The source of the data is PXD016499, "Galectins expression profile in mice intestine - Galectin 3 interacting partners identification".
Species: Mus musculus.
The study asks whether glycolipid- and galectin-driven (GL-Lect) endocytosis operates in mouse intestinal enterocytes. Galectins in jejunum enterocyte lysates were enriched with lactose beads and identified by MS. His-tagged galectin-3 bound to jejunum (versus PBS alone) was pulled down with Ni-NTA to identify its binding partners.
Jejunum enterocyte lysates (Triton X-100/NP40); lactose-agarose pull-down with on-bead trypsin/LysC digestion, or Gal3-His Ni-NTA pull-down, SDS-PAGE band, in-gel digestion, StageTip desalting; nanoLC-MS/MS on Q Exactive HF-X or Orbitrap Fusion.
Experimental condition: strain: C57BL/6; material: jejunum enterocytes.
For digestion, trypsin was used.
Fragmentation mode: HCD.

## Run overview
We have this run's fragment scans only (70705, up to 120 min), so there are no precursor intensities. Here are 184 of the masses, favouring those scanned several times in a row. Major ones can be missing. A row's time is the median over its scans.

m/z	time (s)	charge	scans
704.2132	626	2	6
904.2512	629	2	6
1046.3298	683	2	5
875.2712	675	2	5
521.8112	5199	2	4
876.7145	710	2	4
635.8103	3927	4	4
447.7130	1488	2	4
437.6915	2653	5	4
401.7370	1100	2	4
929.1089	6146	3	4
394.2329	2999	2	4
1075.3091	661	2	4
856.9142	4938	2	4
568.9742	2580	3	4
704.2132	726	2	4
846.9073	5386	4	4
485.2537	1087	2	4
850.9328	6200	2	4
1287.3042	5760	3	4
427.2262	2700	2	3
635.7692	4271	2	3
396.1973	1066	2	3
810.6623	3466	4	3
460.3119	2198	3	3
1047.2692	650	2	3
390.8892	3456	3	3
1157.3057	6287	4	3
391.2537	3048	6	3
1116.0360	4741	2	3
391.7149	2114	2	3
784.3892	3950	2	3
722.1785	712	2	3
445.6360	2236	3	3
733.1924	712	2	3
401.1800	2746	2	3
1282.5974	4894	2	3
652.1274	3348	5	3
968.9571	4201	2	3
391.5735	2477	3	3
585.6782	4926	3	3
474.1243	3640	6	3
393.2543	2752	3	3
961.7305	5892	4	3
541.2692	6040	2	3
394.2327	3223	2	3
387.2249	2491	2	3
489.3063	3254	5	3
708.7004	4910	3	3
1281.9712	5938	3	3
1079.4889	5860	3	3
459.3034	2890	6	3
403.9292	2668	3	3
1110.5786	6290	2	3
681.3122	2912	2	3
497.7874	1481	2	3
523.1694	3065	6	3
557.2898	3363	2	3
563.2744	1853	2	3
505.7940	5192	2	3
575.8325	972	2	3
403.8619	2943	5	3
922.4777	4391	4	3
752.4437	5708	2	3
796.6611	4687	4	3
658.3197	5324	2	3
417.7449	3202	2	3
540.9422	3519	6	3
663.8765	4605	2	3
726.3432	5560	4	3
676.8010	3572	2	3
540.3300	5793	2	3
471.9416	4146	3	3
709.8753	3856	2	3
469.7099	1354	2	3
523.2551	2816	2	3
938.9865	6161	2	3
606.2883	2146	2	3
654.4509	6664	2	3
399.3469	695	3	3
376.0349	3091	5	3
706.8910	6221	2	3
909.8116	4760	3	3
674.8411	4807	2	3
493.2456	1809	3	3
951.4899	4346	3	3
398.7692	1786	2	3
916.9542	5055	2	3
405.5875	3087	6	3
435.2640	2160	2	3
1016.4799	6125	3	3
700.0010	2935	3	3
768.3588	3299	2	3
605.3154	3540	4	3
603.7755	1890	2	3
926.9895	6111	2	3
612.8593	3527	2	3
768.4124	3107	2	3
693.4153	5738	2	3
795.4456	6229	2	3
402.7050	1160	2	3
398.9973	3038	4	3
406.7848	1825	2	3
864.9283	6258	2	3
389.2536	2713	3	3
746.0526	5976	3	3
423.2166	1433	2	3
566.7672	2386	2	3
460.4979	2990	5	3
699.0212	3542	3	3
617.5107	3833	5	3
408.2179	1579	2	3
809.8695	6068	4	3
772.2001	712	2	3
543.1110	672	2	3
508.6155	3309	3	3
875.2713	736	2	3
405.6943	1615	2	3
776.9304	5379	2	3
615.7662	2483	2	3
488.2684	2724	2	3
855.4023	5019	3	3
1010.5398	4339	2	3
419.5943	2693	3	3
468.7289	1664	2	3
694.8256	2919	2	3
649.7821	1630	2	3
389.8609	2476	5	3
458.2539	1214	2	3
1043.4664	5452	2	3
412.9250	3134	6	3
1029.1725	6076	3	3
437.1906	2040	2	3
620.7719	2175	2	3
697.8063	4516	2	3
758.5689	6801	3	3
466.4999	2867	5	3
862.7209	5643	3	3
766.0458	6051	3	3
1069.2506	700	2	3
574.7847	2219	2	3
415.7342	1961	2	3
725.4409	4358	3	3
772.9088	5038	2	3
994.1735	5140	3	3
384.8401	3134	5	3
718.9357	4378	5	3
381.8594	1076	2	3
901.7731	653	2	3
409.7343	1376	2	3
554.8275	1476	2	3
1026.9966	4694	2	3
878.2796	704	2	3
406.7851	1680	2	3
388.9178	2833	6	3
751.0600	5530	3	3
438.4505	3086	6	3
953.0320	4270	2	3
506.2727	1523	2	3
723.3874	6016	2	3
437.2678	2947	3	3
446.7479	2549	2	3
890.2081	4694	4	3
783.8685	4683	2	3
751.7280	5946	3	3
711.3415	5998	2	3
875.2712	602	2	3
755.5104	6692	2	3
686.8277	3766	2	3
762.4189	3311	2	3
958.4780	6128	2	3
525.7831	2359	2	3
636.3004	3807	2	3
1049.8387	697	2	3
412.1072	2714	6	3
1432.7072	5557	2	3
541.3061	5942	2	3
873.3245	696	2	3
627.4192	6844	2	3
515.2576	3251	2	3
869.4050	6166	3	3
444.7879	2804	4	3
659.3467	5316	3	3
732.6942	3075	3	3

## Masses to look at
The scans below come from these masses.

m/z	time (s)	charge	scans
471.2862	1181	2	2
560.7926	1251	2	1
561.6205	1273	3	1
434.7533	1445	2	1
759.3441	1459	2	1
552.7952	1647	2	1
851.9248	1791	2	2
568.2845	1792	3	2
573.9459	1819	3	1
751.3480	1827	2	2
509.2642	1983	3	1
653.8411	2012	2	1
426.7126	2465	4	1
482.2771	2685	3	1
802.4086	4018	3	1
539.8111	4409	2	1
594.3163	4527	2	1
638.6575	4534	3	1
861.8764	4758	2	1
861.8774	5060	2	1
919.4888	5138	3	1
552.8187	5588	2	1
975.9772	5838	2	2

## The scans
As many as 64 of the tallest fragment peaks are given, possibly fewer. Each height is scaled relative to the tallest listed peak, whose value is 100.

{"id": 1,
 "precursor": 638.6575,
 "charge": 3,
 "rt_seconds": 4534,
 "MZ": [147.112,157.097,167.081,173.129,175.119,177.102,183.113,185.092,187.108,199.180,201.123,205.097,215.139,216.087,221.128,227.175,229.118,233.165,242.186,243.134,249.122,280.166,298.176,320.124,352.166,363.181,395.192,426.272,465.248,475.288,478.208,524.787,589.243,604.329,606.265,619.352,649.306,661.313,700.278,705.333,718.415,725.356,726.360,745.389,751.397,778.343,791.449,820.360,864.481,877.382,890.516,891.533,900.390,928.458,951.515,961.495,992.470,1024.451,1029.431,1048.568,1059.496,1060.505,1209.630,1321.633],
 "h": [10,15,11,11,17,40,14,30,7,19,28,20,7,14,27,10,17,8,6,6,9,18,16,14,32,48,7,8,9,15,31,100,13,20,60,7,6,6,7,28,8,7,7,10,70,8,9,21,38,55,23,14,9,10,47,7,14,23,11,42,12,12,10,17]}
Best match: GFFIKPTVFGDVQDGMR
Estimated confidence: secure, 99%
Labelled peaks: 175.119 y1+ | 177.102 a2+ | 205.097 b2+ | 280.166 internal PTV-H2O | 298.176 internal PTV | 320.124 internal FGD | 352.166 b3+ | 363.181 y3+ | 426.272 internal KPTV | 465.248 b4+ | 478.208 y4+ | 589.243 y5-NH3+ | 606.265 y5+ | 661.313 y12++ | 705.333 y6+ | 725.356 y13++ | 791.449 b7+ | 820.360 y7+ | 877.382 y8+ | 890.516 b8+ | 1024.451 y9+ | 1209.630 b11+ | 1321.633 y12+
Likely also present: LDPSIFESLQK (2+, m/z 638.84): 147.112 y1+ | 229.118 b2+ | 475.288 y4+ | 604.329 y5+ | 751.397 y6+ | 864.481 y7+ | 951.515 y8+ | 1048.568 y9+

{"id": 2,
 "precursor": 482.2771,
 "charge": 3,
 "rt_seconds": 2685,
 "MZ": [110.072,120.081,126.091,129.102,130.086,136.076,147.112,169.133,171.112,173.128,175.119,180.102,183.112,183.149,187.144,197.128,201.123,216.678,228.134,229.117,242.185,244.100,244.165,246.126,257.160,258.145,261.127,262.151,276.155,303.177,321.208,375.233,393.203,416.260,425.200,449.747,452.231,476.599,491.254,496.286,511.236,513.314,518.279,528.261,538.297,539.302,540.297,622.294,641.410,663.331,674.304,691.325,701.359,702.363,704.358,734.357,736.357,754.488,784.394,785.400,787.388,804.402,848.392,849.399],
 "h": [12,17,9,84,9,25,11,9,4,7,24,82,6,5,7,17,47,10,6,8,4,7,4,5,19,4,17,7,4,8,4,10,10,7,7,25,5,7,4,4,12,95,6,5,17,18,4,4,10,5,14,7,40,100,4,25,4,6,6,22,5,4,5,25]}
Best match: [Acetyl]-KEDLYLKPIQR
Estimated confidence: favoured, 70%
Next best: another sequence or form (outside chance, 30%)
Labelled peaks: 136.076 imm(Y) | 171.112 b1+ | 175.119 y1+ | 257.160 y4++ | 303.177 y2+ | 321.208 y5++ | 416.260 y3+ | 476.599 precursor-NH3+++ | 496.286 y4-NH3+ | 511.236 b4-NH3+ | 513.314 y4+ | 528.261 b4+ | 641.410 y5+ | 663.331 a5+ | 674.304 b5-NH3+ | 691.325 b5+ | 754.488 y6+ | 787.388 b6-NH3+

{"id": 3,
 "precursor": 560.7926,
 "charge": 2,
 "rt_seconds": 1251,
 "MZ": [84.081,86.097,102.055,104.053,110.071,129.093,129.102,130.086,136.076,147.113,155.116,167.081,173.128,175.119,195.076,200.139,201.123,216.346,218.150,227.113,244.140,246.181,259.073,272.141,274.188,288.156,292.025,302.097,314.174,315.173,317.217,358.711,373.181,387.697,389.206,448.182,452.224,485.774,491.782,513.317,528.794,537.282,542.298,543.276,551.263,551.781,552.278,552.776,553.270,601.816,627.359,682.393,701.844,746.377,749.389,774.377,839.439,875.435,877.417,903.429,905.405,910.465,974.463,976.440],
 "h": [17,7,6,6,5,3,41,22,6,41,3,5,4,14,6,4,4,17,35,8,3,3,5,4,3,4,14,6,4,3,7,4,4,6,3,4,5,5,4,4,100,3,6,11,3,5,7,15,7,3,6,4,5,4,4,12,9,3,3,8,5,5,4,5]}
Best match: SRVGLGGM[Oxidation]EAK
Estimated confidence: secure, 99%
Labelled peaks: 84.081 imm(K-NH3) | 86.097 imm(L/I) | 102.055 imm(E) | 104.053 imm(M) | 129.102 y1-H2O+ | 130.086 y1-NH3+ | 147.113 y1+ | 200.139 y2-H2O+ | 201.123 y2-NH3+ | 218.150 y2+ | 227.113 b2-NH3+ | 244.140 b2+ | 387.697 b8++ | 452.224 b9++ | 513.317 b5+ | 528.794 precursor-CH4SO++ | 551.781 precursor-H2O++ | 552.278 precursor-NH3++ | 627.359 b7+ | 839.439 b9-CH4SO+ | 875.435 a9+ | 903.429 b9+ | 974.463 b10+

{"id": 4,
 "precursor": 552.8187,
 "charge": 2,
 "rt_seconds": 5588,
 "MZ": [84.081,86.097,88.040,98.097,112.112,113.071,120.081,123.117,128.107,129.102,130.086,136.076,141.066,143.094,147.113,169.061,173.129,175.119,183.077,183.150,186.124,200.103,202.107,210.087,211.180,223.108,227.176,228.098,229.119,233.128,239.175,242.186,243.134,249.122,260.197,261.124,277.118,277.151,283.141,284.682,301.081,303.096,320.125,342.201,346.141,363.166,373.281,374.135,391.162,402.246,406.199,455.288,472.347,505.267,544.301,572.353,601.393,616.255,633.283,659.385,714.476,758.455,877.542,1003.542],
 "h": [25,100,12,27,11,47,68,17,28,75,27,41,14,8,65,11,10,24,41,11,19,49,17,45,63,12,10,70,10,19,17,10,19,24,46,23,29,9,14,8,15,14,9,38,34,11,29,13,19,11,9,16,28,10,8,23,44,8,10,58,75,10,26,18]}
Best match: [Delta:H(2)C(2)]-NSYLEVLLK
Estimated confidence: probable, 85%
Next best: another sequence or form (outside chance, 15%)
Labelled peaks: 84.081 imm(K-NH3) | 86.097 imm(L/I) | 113.071 a1+ | 129.102 y1-H2O+ | 130.086 y1-NH3+ | 136.076 imm(Y) | 141.066 b1+ | 147.113 y1+ | 200.103 a2+ | 210.087 b2-H2O+ | 227.176 internal LL | 228.098 b2+ | 229.119 internal EV | 242.186 y2-H2O+ | 243.134 internal LE | 260.197 y2+ | 342.201 internal LEV | 363.166 a3+ | 373.281 y3+ | 374.135 b3-NH3+ | 391.162 b3+ | 406.199 internal YLE | 455.288 internal LEVL | 472.347 y4+ | 505.267 internal YLEV | 544.301 precursor-NH3++ | 601.393 y5+ | 633.283 b5+ | 714.476 y6+ | 877.542 y7+

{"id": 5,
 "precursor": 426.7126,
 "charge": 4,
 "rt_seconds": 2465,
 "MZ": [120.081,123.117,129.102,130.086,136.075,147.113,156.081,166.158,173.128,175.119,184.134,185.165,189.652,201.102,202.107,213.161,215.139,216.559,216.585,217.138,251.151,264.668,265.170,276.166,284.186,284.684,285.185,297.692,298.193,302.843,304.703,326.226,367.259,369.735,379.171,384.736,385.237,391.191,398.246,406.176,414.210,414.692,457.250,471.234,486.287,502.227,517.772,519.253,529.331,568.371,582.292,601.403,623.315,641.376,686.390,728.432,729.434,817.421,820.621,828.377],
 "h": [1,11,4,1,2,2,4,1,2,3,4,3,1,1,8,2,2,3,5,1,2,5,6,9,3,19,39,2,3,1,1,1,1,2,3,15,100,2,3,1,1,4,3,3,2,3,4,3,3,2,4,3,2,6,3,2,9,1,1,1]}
Best match: NPVHN[Deamidated]GHALLMQDTR
Estimated confidence: favoured, 75%
Next best: N[Deamidated]PVHNGHALLMQDTR (outside chance, 15%)
Labelled peaks for the first candidate: 175.119 y1+ | 276.166 y2+ | 379.171 b7++ | 391.191 y3+ | 406.176 b8-NH3++ | 414.692 b8++ | 471.234 b9++ | 502.227 y4-NH3+ | 519.253 y4+ | 828.377 b8+

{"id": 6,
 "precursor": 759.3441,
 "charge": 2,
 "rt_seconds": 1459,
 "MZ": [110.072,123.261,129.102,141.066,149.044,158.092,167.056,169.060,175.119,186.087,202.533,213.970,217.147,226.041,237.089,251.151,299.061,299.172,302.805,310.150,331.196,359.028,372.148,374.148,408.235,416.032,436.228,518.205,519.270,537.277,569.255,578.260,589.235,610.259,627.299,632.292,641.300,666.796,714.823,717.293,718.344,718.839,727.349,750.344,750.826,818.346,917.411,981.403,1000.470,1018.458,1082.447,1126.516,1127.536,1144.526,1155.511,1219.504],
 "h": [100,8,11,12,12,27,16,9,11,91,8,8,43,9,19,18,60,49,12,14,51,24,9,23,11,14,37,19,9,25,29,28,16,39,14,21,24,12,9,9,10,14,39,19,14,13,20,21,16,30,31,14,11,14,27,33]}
Best match: NAIHTYTQAGSHM[Oxidation]A
Estimated confidence: secure, 99%
Labelled peaks: 110.072 imm(H) | 158.092 a2+ | 169.060 b2-NH3+ | 186.087 b2+ | 237.089 y2+ | 251.151 internal IH | 299.172 b3+ | 310.150 y3-CH4SO+ | 374.148 y3+ | 408.235 a4+ | 436.228 b4+ | 518.205 y5+ | 519.270 b5-H2O+ | 537.277 b5+ | 578.260 y11-CH4SO++ | 589.235 y6+ | 610.259 y11++ | 632.292 b12-H2O++ | 641.300 b12++ | 666.796 y12++ | 714.823 b13++ | 717.293 y7+ | 750.344 precursor-H2O++ | 750.826 precursor-NH3++ | 818.346 y8+ | 917.411 y9-CH4SO+ | 981.403 y9+ | 1000.470 b9+ | 1018.458 y10-CH4SO+ | 1082.447 y10+ | 1126.516 b11-H2O+ | 1144.526 b11+ | 1155.511 y11-CH4SO+ | 1219.504 y11+

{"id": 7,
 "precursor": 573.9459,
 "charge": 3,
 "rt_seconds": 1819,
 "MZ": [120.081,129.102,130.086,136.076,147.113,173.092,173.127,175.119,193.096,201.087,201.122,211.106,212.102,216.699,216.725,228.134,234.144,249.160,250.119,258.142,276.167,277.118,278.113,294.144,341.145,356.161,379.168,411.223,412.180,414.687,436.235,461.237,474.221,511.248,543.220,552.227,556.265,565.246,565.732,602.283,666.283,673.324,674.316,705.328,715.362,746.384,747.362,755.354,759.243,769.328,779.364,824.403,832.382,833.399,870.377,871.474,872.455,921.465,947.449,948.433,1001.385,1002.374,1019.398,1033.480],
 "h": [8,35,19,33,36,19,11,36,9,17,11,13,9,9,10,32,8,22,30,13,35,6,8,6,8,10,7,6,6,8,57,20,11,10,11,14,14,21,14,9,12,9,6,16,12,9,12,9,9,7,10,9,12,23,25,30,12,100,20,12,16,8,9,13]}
Best match: NPVHN[Deamidated]GHALLM[Oxidation]QDTR
Estimated confidence: probable, 85%
Next best: another sequence or form (outside chance, 15%)
Labelled peaks: 175.119 y1+ | 212.102 b2+ | 276.167 y2+ | 294.144 b3-NH3+ | 379.168 b7++ | 414.687 b8++ | 602.283 y5-CH4SO+ | 666.283 y5+ | 673.324 y12-CH4SO++ | 705.328 y12++ | 779.364 y6+

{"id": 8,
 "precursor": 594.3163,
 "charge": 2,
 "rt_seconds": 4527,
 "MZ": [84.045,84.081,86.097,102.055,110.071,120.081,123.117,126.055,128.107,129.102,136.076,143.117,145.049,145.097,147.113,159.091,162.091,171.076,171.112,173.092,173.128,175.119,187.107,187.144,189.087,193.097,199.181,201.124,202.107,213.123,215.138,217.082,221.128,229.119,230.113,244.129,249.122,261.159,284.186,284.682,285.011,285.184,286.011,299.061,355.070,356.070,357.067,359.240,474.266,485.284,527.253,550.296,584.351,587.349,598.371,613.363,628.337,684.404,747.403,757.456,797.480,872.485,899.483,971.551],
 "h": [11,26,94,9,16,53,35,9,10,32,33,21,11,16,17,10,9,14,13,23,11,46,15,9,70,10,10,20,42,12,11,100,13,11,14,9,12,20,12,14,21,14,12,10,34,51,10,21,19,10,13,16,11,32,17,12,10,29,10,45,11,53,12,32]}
Best match: SEVDGLLDLAR
Estimated confidence: secure, 99%
Labelled peaks: 84.045 imm(E-H2O) | 86.097 imm(L/I) | 102.055 imm(E) | 175.119 y1+ | 189.087 a2+ | 217.082 b2+ | 359.240 y3+ | 474.266 y4+ | 587.349 y5+ | 757.456 y7+ | 872.485 y8+ | 971.551 y9+

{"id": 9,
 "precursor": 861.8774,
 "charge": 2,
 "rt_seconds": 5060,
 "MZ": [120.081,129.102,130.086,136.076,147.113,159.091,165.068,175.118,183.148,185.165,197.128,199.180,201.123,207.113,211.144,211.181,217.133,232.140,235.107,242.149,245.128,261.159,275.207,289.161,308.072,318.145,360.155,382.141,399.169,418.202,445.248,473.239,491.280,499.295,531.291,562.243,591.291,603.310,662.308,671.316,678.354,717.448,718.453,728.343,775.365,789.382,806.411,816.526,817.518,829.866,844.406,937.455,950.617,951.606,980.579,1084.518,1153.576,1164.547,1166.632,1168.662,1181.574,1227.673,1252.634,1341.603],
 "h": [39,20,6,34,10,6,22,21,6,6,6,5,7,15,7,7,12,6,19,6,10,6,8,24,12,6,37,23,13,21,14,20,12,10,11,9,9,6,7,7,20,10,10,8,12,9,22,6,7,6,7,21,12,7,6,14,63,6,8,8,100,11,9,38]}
Best match: AYM[Oxidation]C[Carbamidomethyl]PFMQFIEGGR
Estimated confidence: secure, 99%
Labelled peaks: 120.081 imm(F) | 136.076 imm(Y) | 175.118 y1+ | 207.113 a2+ | 217.133 internal PF-CO | 232.140 y2+ | 235.107 b2+ | 245.128 internal PF | 261.159 internal FI | 289.161 y3+ | 308.072 internal M[Oxidation]C[Carbamidomethyl] | 318.145 b3-CH4SO+ | 382.141 b3+ | 418.202 y4+ | 531.291 y5+ | 591.291 y10++ | 662.308 y11-H2O++ | 678.354 y6+ | 789.382 y7-NH3+ | 806.411 y7+ | 937.455 y8+ | 1084.518 y9+ | 1164.547 y10-NH3+ | 1181.574 y10+ | 1341.603 y11+

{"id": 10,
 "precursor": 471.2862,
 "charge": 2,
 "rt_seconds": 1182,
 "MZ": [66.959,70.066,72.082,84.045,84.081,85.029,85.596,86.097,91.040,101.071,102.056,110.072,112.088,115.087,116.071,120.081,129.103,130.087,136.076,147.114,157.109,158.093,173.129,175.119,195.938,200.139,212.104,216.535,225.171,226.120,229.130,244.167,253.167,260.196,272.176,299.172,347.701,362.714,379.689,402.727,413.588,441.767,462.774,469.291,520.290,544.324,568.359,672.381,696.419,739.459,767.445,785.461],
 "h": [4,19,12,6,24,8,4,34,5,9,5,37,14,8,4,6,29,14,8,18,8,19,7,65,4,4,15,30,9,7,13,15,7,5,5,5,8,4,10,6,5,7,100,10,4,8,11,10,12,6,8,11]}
Best match: RLQAVQAR
Estimated confidence: secure, 99%
Labelled peaks: 72.082 imm(V) | 84.045 imm(Q-NH3) | 86.097 imm(L/I) | 101.071 imm(Q) | 112.088 imm(R-NH3) | 157.109 y1-H2O+ | 158.093 y1-NH3+ | 175.119 y1+ | 229.130 y2-NH3+ | 253.167 b2-NH3+ | 299.172 internal QAV | 462.774 precursor-NH3++ | 469.291 b4+ | 544.324 y5+ | 568.359 b5+ | 672.381 y6+ | 696.419 b6+ | 739.459 a7+ | 767.445 b7+ | 785.461 y7+

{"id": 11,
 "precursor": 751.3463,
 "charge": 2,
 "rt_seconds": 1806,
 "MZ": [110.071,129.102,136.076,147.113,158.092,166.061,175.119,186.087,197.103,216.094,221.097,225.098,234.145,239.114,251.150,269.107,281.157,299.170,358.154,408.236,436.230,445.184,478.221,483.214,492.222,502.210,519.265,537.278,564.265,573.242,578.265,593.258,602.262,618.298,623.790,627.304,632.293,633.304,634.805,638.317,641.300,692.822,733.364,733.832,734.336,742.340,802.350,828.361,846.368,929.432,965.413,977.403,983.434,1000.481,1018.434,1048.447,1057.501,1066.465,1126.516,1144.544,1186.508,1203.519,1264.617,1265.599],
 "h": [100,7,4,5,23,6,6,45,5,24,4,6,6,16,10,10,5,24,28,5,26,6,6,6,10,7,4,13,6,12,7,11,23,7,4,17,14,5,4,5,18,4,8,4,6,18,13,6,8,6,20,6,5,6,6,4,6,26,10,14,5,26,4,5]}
Against scan 6, the neutral mass is about 16.00 Da lighter. Shared peaks include that scan's b2+, b3+, b4+, b5+, b9+, b11+ and b12++. Shifted by that mass: scan 6's y2+ to 221.097, y3+ to 358.154, y5+ to 502.210, y6+ to 573.242, y8+ to 802.350.
Best match: NAIHTYTQAGSHMA
Estimated confidence: secure, 99%
Labelled peaks: 110.071 imm(H) | 136.076 imm(Y) | 158.092 a2+ | 186.087 b2+ | 197.103 internal SH-CO | 221.097 y2+ | 225.098 internal SH | 239.114 internal HT | 251.150 internal IH | 269.107 internal HM | 281.157 b3-H2O+ | 299.170 b3+ | 358.154 y3+ | 408.236 a4+ | 436.230 b4+ | 445.184 y4+ | 483.214 y9++ | 502.210 y5+ | 519.265 b5-H2O+ | 537.278 b5+ | 564.265 b11-NH3++ | 573.242 y6+ | 593.258 y11-H2O++ | 602.262 y11++ | 632.293 b12-H2O++ | 641.300 b12++ | 742.340 precursor-H2O++ | 802.350 y8+ | 929.432 b8+ | 965.413 y9+ | 1000.481 b9+ | 1048.447 y10-H2O+ | 1057.501 b10+ | 1066.465 y10+ | 1126.516 b11-H2O+ | 1144.544 b11+ | 1186.508 y11-NH3+ | 1203.519 y11+

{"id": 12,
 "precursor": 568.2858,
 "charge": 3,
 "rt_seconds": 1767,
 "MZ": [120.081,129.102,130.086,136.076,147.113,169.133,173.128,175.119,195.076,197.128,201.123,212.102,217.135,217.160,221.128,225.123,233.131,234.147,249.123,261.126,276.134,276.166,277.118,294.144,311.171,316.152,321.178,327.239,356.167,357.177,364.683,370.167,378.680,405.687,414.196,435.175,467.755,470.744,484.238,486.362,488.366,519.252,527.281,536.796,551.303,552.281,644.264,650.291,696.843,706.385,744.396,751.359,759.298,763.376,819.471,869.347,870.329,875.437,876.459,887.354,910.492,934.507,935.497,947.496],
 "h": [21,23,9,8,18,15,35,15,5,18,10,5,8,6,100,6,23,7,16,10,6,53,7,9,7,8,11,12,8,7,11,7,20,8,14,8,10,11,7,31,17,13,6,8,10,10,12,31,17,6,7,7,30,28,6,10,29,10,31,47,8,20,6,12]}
Compared with scan 7, the neutral mass is about 16.98 Da lighter. Shared peaks include scan 7's b2+, y1+ and y2+. Moved by the same mass, divided by the ion's charge: that scan's y12++ to 696.843.
Best match: NPVHNGHALLMQDTR
Estimated confidence: secure, 99%
Labelled peaks: 175.119 y1+ | 195.076 b2-NH3+ | 212.102 b2+ | 276.166 y2+ | 294.144 b3-NH3+ | 311.171 b3+ | 370.167 b7-NH3++ | 378.680 b7++ | 405.687 b8-NH3++ | 414.196 b8++ | 470.744 b9++ | 519.252 y4+ | 527.281 b10++ | 650.291 y5+ | 696.843 y12++ | 763.376 y6+ | 876.459 y7+ | 947.496 y8+
Likely also present: TFQDC[Carbamidomethyl]YSSK (2+, m/z 568.24): 147.113 y1+ | 234.147 y2+ | 249.123 b2+ | 321.178 y3+ | 484.238 y4+ | 759.298 y6+ | 887.354 y7+

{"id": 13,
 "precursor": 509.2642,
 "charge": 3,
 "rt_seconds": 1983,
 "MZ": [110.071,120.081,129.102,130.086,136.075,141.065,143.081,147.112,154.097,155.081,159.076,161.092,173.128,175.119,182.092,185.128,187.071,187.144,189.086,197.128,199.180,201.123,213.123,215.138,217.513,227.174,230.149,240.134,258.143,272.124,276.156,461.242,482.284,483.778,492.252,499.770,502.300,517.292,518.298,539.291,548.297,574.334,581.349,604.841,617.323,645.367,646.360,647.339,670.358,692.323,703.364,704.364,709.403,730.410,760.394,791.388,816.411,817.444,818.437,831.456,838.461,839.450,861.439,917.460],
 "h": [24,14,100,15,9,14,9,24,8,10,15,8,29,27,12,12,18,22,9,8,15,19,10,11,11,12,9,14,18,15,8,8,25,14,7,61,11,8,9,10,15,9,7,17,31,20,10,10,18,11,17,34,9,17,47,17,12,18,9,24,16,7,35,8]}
Best match: ADMLEKEQVGHIR
Estimated confidence: secure, 99%
Labelled peaks: 110.071 imm(H) | 159.076 a2+ | 175.119 y1+ | 187.071 b2+ | 482.284 y4+ | 483.778 y8++ | 539.291 y9-H2O++ | 548.297 y9++ | 581.349 y5+ | 604.841 y10++ | 670.358 y11++ | 709.403 y6+ | 838.461 y7+

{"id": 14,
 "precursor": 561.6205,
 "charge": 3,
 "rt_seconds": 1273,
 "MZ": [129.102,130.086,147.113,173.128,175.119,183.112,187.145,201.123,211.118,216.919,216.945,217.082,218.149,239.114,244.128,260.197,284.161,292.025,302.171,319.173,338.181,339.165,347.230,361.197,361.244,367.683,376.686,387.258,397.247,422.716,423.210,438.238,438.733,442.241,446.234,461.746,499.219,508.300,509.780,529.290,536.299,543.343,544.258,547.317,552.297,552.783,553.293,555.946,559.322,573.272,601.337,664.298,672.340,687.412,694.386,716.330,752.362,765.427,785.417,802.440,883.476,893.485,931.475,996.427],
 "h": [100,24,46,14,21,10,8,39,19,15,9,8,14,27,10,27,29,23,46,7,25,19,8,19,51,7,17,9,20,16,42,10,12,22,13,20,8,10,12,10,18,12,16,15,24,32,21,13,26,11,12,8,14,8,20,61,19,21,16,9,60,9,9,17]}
Best match: REHLTDEDKLNNAK
Estimated confidence: secure, 99%
Labelled peaks: 129.102 y1-H2O+ | 130.086 y1-NH3+ | 147.113 y1+ | 201.123 y2-NH3+ | 218.149 y2+ | 319.173 b5++ | 367.683 b6-H2O++ | 376.686 b6++ | 423.210 b3+ | 446.234 y4+ | 508.300 a4+ | 536.299 b4+ | 555.946 precursor-NH3+++ | 559.322 y5+ | 687.412 y6+ | 752.362 b6+ | 785.417 y7-NH3+ | 802.440 y7+ | 931.475 y8+ | 996.427 b8+
Likely also present: EVQAFASNKK (2+, m/z 561.30): 547.317 y5+ | 694.386 y6+ | 765.427 y7+ | 893.485 y8+

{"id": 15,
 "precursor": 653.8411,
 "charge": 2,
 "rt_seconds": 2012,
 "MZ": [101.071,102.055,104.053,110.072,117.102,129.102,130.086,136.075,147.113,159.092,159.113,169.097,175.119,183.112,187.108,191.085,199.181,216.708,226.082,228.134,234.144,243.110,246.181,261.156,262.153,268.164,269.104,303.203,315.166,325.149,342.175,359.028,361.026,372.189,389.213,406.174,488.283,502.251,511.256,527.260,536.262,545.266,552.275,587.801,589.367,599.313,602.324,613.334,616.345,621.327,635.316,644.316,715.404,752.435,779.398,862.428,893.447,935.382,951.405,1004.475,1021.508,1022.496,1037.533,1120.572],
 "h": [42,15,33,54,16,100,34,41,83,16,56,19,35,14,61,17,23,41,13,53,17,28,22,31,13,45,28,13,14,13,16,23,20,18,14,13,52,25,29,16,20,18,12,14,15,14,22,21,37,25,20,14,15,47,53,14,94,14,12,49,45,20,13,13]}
Best match: VSVQNYQNQVK
Estimated confidence: secure, 99%
Labelled peaks: 101.071 imm(Q) | 129.102 y1-H2O+ | 130.086 y1-NH3+ | 136.075 imm(Y) | 147.113 y1+ | 159.113 a2+ | 169.097 b2-H2O+ | 187.108 b2+ | 228.134 internal VQ | 243.110 internal QN | 246.181 y2+ | 268.164 b3-H2O+ | 315.166 internal SVQ | 342.175 internal VQN | 406.174 internal QNY | 488.283 y4+ | 511.256 y8++ | 552.275 y9-NH3++ | 599.313 y5-NH3+ | 616.345 y5+ | 779.398 y6+ | 893.447 y7+ | 1004.475 y8-NH3+ | 1021.508 y8+ | 1120.572 y9+

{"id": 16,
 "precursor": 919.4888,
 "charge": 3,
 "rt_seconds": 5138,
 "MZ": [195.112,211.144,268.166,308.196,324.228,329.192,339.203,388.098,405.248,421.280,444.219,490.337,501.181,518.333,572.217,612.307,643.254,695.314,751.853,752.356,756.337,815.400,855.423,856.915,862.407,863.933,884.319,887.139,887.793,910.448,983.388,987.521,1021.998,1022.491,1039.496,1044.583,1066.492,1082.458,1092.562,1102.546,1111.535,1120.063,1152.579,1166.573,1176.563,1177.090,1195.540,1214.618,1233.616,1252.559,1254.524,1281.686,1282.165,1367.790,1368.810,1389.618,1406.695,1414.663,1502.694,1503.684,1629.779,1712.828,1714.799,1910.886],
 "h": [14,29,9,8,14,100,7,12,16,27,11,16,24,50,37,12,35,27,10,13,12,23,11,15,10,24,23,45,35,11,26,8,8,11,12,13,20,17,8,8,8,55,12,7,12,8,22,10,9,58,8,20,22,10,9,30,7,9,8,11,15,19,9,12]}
Best match: unidentified

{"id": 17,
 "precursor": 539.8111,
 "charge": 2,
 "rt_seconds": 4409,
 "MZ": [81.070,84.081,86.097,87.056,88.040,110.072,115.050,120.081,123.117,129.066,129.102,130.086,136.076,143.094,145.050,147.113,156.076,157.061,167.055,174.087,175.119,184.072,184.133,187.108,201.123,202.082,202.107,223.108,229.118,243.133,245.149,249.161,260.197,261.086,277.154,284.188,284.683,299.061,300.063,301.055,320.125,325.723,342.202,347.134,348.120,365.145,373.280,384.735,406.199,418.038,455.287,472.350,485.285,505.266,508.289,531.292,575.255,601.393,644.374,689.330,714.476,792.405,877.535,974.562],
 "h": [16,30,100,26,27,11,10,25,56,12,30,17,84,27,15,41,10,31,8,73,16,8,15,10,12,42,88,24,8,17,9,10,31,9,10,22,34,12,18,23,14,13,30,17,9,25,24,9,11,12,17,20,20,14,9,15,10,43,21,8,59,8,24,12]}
Relative to scan 4, the neutral mass is about 26.02 Da lighter. The peaks in common include scan 4's y1+, y2+, y3+, y4+, y5+, y6+ and y7+. Moved by the same mass: scan 4's b2+ to 202.082, b3+ to 365.145.
Best match: NSYLEVLLK
Estimated confidence: secure, 99%
Labelled peaks: 84.081 imm(K-NH3) | 86.097 imm(L/I) | 87.056 a1+ | 129.102 y1-H2O+ | 130.086 y1-NH3+ | 136.076 imm(Y) | 147.113 y1+ | 174.087 a2+ | 184.072 b2-H2O+ | 201.123 internal EV-CO | 202.082 b2+ | 229.118 internal EV | 243.133 internal LE | 249.161 internal YL-CO | 260.197 y2+ | 277.154 internal YL | 342.202 internal LEV | 347.134 b3-H2O+ | 348.120 b3-NH3+ | 365.145 b3+ | 373.280 y3+ | 406.199 internal YLE | 455.287 internal LEVL | 472.350 y4+ | 505.266 internal YLEV | 531.292 precursor-NH3++ | 601.393 y5+ | 714.476 y6+ | 877.535 y7+

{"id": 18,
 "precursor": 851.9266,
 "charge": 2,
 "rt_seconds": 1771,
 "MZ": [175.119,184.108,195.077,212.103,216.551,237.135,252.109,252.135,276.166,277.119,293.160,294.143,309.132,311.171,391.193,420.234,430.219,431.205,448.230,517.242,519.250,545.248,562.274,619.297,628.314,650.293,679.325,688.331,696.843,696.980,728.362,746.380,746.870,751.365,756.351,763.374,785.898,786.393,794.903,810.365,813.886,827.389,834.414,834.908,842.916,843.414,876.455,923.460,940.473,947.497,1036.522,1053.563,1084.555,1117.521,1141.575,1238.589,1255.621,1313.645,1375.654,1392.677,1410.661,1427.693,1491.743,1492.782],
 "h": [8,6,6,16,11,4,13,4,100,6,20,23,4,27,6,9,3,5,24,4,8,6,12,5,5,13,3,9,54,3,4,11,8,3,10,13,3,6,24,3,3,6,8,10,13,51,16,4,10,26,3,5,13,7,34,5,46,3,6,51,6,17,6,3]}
Same neutral mass as scan 12, at another charge and at about the same time. Shared peaks include scan 12's y1+, y2+, y4+, y5+, y6+, y7+, y8+ and y12++.
Best match: NPVHNGHALLMQDTR
Estimated confidence: secure, 99%
Labelled peaks: 175.119 y1+ | 184.108 a2+ | 195.077 b2-NH3+ | 212.103 b2+ | 237.135 internal VH | 252.109 internal HN | 276.166 y2+ | 293.160 b3-H2O+ | 294.143 b3-NH3+ | 309.132 internal HNG | 311.171 b3+ | 391.193 y3+ | 420.234 a4+ | 430.219 b4-H2O+ | 431.205 b4-NH3+ | 448.230 b4+ | 519.250 y4+ | 545.248 b5-NH3+ | 562.274 b5+ | 619.297 b6+ | 628.314 y11++ | 650.293 y5+ | 688.331 y12-NH3++ | 696.843 y12++ | 728.362 a7+ | 746.380 y13++ | 756.351 b7+ | 763.374 y6+ | 785.898 y14-H2O++ | 786.393 y14-NH3++ | 794.903 y14++ | 810.365 b8-NH3+ | 827.389 b8+ | 842.916 precursor-H2O++ | 843.414 precursor-NH3++ | 876.455 y7+ | 940.473 b9+ | 947.497 y8+ | 1036.522 b10-NH3+ | 1053.563 b10+ | 1084.555 y9+ | 1141.575 y10+ | 1238.589 y11-NH3+ | 1255.621 y11+ | 1375.654 y12-NH3+ | 1392.677 y12+ | 1410.661 b13-NH3+ | 1427.693 b13+ | 1491.743 y13+

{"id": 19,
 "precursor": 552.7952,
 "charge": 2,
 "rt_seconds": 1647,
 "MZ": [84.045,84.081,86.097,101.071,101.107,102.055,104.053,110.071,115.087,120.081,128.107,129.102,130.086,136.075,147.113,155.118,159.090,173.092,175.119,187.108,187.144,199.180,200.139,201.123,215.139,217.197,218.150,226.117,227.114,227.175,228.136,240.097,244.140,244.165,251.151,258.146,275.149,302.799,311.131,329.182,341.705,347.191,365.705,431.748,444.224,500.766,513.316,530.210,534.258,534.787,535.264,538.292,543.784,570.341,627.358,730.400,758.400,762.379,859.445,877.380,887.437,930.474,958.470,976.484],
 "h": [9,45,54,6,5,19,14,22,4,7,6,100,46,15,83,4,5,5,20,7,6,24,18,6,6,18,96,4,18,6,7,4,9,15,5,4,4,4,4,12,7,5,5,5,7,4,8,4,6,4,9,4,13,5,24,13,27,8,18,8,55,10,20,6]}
Relative to scan 3, the neutral mass is about 15.99 Da lighter. Recurring here: scan 3's b2+, b5+, b7+, y1+ and y2+. Shifted by that mass, divided by the ion's charge: that scan's b9+ to 887.437, b9++ to 444.224, b10+ to 958.470.
Best match: SRVGLGGMEAK
Estimated confidence: secure, 99%
Labelled peaks: 84.045 imm(E-H2O) | 84.081 imm(K-NH3) | 86.097 imm(L/I) | 101.107 imm(K) | 102.055 imm(E) | 104.053 imm(M) | 129.102 y1-H2O+ | 130.086 y1-NH3+ | 147.113 y1+ | 200.139 y2-H2O+ | 201.123 y2-NH3+ | 218.150 y2+ | 227.114 b2-NH3+ | 228.136 internal GLG | 244.140 b2+ | 329.182 y3-H2O+ | 347.191 y3+ | 444.224 b9++ | 500.766 y10-NH3++ | 513.316 b5+ | 535.264 y5+ | 543.784 precursor-H2O++ | 570.341 b6+ | 627.358 b7+ | 730.400 a8+ | 758.400 b8+ | 762.379 y8+ | 859.445 a9+ | 887.437 b9+ | 958.470 b10+

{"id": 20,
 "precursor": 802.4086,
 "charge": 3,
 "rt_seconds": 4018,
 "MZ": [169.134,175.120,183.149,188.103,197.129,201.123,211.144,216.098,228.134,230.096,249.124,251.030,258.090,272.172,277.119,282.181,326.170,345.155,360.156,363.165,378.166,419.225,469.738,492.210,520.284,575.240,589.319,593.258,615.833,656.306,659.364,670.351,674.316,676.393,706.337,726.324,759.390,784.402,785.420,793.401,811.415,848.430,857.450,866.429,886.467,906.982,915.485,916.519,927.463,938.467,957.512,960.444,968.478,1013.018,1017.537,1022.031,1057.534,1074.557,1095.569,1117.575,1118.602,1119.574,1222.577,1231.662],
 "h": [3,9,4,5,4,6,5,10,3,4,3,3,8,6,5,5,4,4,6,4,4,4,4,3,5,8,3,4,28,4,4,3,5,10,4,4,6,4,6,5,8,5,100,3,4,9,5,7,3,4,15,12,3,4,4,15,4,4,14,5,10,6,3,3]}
Best match: NTFETVPVTADGVPVSDRPFTR
Estimated confidence: secure, 99%
Labelled peaks: 169.134 internal VP-CO | 175.120 y1+ | 188.103 a2+ | 197.129 internal VP | 201.123 internal TV | 216.098 b2+ | 249.124 internal TF | 277.119 internal FE | 345.155 b3-H2O+ | 360.156 internal TFE-H2O | 363.165 b3+ | 378.166 internal TFE | 492.210 b4+ | 520.284 y4+ | 575.240 b5-H2O+ | 593.258 b5+ | 615.833 y11++ | 659.364 y5-NH3+ | 674.316 b6-H2O+ | 676.393 y5+ | 759.390 y14++ | 857.450 y16++ | 906.982 y17++ | 957.512 y18++ | 1013.018 y19-H2O++ | 1022.031 y19++ | 1057.534 y9-NH3+ | 1074.557 y9+ | 1095.569 y20++

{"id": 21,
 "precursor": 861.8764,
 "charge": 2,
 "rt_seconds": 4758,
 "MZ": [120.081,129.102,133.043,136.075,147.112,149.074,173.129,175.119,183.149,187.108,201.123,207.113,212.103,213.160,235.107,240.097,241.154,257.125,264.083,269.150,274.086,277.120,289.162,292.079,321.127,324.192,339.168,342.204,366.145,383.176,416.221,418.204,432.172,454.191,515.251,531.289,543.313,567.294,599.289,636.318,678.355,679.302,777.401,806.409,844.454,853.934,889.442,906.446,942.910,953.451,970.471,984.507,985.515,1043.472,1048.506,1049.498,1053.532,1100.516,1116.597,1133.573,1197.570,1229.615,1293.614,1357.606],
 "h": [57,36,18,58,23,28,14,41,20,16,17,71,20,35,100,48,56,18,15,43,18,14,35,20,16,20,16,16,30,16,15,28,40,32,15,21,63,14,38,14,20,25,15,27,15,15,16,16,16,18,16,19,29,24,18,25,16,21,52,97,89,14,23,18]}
The same precursor as scan 9, but 5 min earlier. A modification may sit on another residue here, which would move the fragments between the two sites. The peaks in common include that scan's b2+, y1+, y3+, y4+, y5+, y6+ and y7+.
Best match: AYMC[Carbamidomethyl]PFM[Oxidation]QFIEGGR
Estimated confidence: secure, 99%
Labelled peaks: 120.081 imm(F) | 133.043 imm(C(cam)) | 136.075 imm(Y) | 175.119 y1+ | 207.113 a2+ | 235.107 b2+ | 289.162 y3+ | 366.145 b3+ | 418.204 y4+ | 531.289 y5+ | 599.289 y10++ | 678.355 y6+ | 679.302 y11++ | 806.409 y7+ | 953.451 y8+ | 1100.516 y9+ | 1133.573 y10-CH4SO+ | 1197.570 y10+ | 1357.606 y11+

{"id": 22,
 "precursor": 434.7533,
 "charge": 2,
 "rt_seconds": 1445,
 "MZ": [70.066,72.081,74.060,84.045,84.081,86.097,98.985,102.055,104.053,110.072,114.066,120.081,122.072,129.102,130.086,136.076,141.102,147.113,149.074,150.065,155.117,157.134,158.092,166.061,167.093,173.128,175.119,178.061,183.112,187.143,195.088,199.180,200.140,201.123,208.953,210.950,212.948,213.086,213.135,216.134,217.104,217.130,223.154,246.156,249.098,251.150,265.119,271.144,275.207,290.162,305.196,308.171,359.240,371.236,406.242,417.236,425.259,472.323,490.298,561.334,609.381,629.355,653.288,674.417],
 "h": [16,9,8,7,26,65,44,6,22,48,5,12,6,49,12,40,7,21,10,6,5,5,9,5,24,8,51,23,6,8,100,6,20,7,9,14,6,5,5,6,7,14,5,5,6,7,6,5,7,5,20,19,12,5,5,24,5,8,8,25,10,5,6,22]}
Best match: GHLALTTR
Estimated confidence: secure, 98%
Labelled peaks: 74.060 imm(T) | 86.097 imm(L/I) | 110.072 imm(H) | 158.092 y1-NH3+ | 167.093 a2+ | 175.119 y1+ | 195.088 b2+ | 290.162 b3-H2O+ | 308.171 b3+ | 406.242 y7++ | 490.298 y4+ | 561.334 y5+ | 674.417 y6+

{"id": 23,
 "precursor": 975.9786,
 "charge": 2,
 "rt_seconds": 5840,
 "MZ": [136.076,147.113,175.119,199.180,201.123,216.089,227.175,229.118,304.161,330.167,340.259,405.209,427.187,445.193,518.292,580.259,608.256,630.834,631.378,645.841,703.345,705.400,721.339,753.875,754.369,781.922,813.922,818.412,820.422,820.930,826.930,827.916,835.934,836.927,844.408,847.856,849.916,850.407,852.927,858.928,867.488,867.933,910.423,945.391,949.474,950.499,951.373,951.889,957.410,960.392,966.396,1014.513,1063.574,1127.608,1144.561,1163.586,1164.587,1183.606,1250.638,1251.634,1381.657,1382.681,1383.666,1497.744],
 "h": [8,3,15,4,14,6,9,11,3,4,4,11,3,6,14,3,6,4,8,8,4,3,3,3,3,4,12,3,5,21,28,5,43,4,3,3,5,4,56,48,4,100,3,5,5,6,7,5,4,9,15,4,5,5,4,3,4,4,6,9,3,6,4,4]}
Best match: ISFGYMSTLEDAQAFLR isolated at M+2
Estimated confidence: probable, 85%
Next best: another sequence or form (outside chance, 15%)
Labelled peaks: 136.076 imm(Y) | 175.119 y1+ | 201.123 b2+ | 405.209 b4+ | 705.400 y6+ | 820.422 y7+ | 949.474 y8+ | 1163.586 y10+ | 1164.587 y10+ isotope | 1250.638 y11+ | 1251.634 y11+ isotope | 1381.657 y12+

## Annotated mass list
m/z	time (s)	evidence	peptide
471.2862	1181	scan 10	RLQAVQAR
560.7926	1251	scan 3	SRVGLGGM[Oxidation]EAK
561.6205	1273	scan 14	REHLTDEDKLNNAK
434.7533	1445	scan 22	GHLALTTR
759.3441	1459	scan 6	NAIHTYTQAGSHM[Oxidation]A
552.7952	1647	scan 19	SRVGLGGMEAK
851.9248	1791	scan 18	NPVHNGHALLMQDTR
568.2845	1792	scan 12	NPVHNGHALLMQDTR
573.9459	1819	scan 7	NPVHN[Deamidated]GHALLM[Oxidation]QDTR
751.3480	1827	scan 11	NAIHTYTQAGSHMA
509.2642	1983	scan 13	ADMLEKEQVGHIR
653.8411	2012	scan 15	VSVQNYQNQVK
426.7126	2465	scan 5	NPVHN[Deamidated]GHALLMQDTR (site uncertain)
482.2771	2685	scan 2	[Acetyl]-KEDLYLKPIQR (uncertain)
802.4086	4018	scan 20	NTFETVPVTADGVPVSDRPFTR
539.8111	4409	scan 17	NSYLEVLLK
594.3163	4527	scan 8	SEVDGLLDLAR
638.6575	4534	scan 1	GFFIKPTVFGDVQDGMR
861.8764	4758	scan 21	AYMC[Carbamidomethyl]PFM[Oxidation]QFIEGGR
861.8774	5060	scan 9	AYM[Oxidation]C[Carbamidomethyl]PFMQFIEGGR
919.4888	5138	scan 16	unlabelled
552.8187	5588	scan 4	[Delta:H(2)C(2)]-NSYLEVLLK
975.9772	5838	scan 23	ISFGYMSTLEDAQAFLR isolated at M+2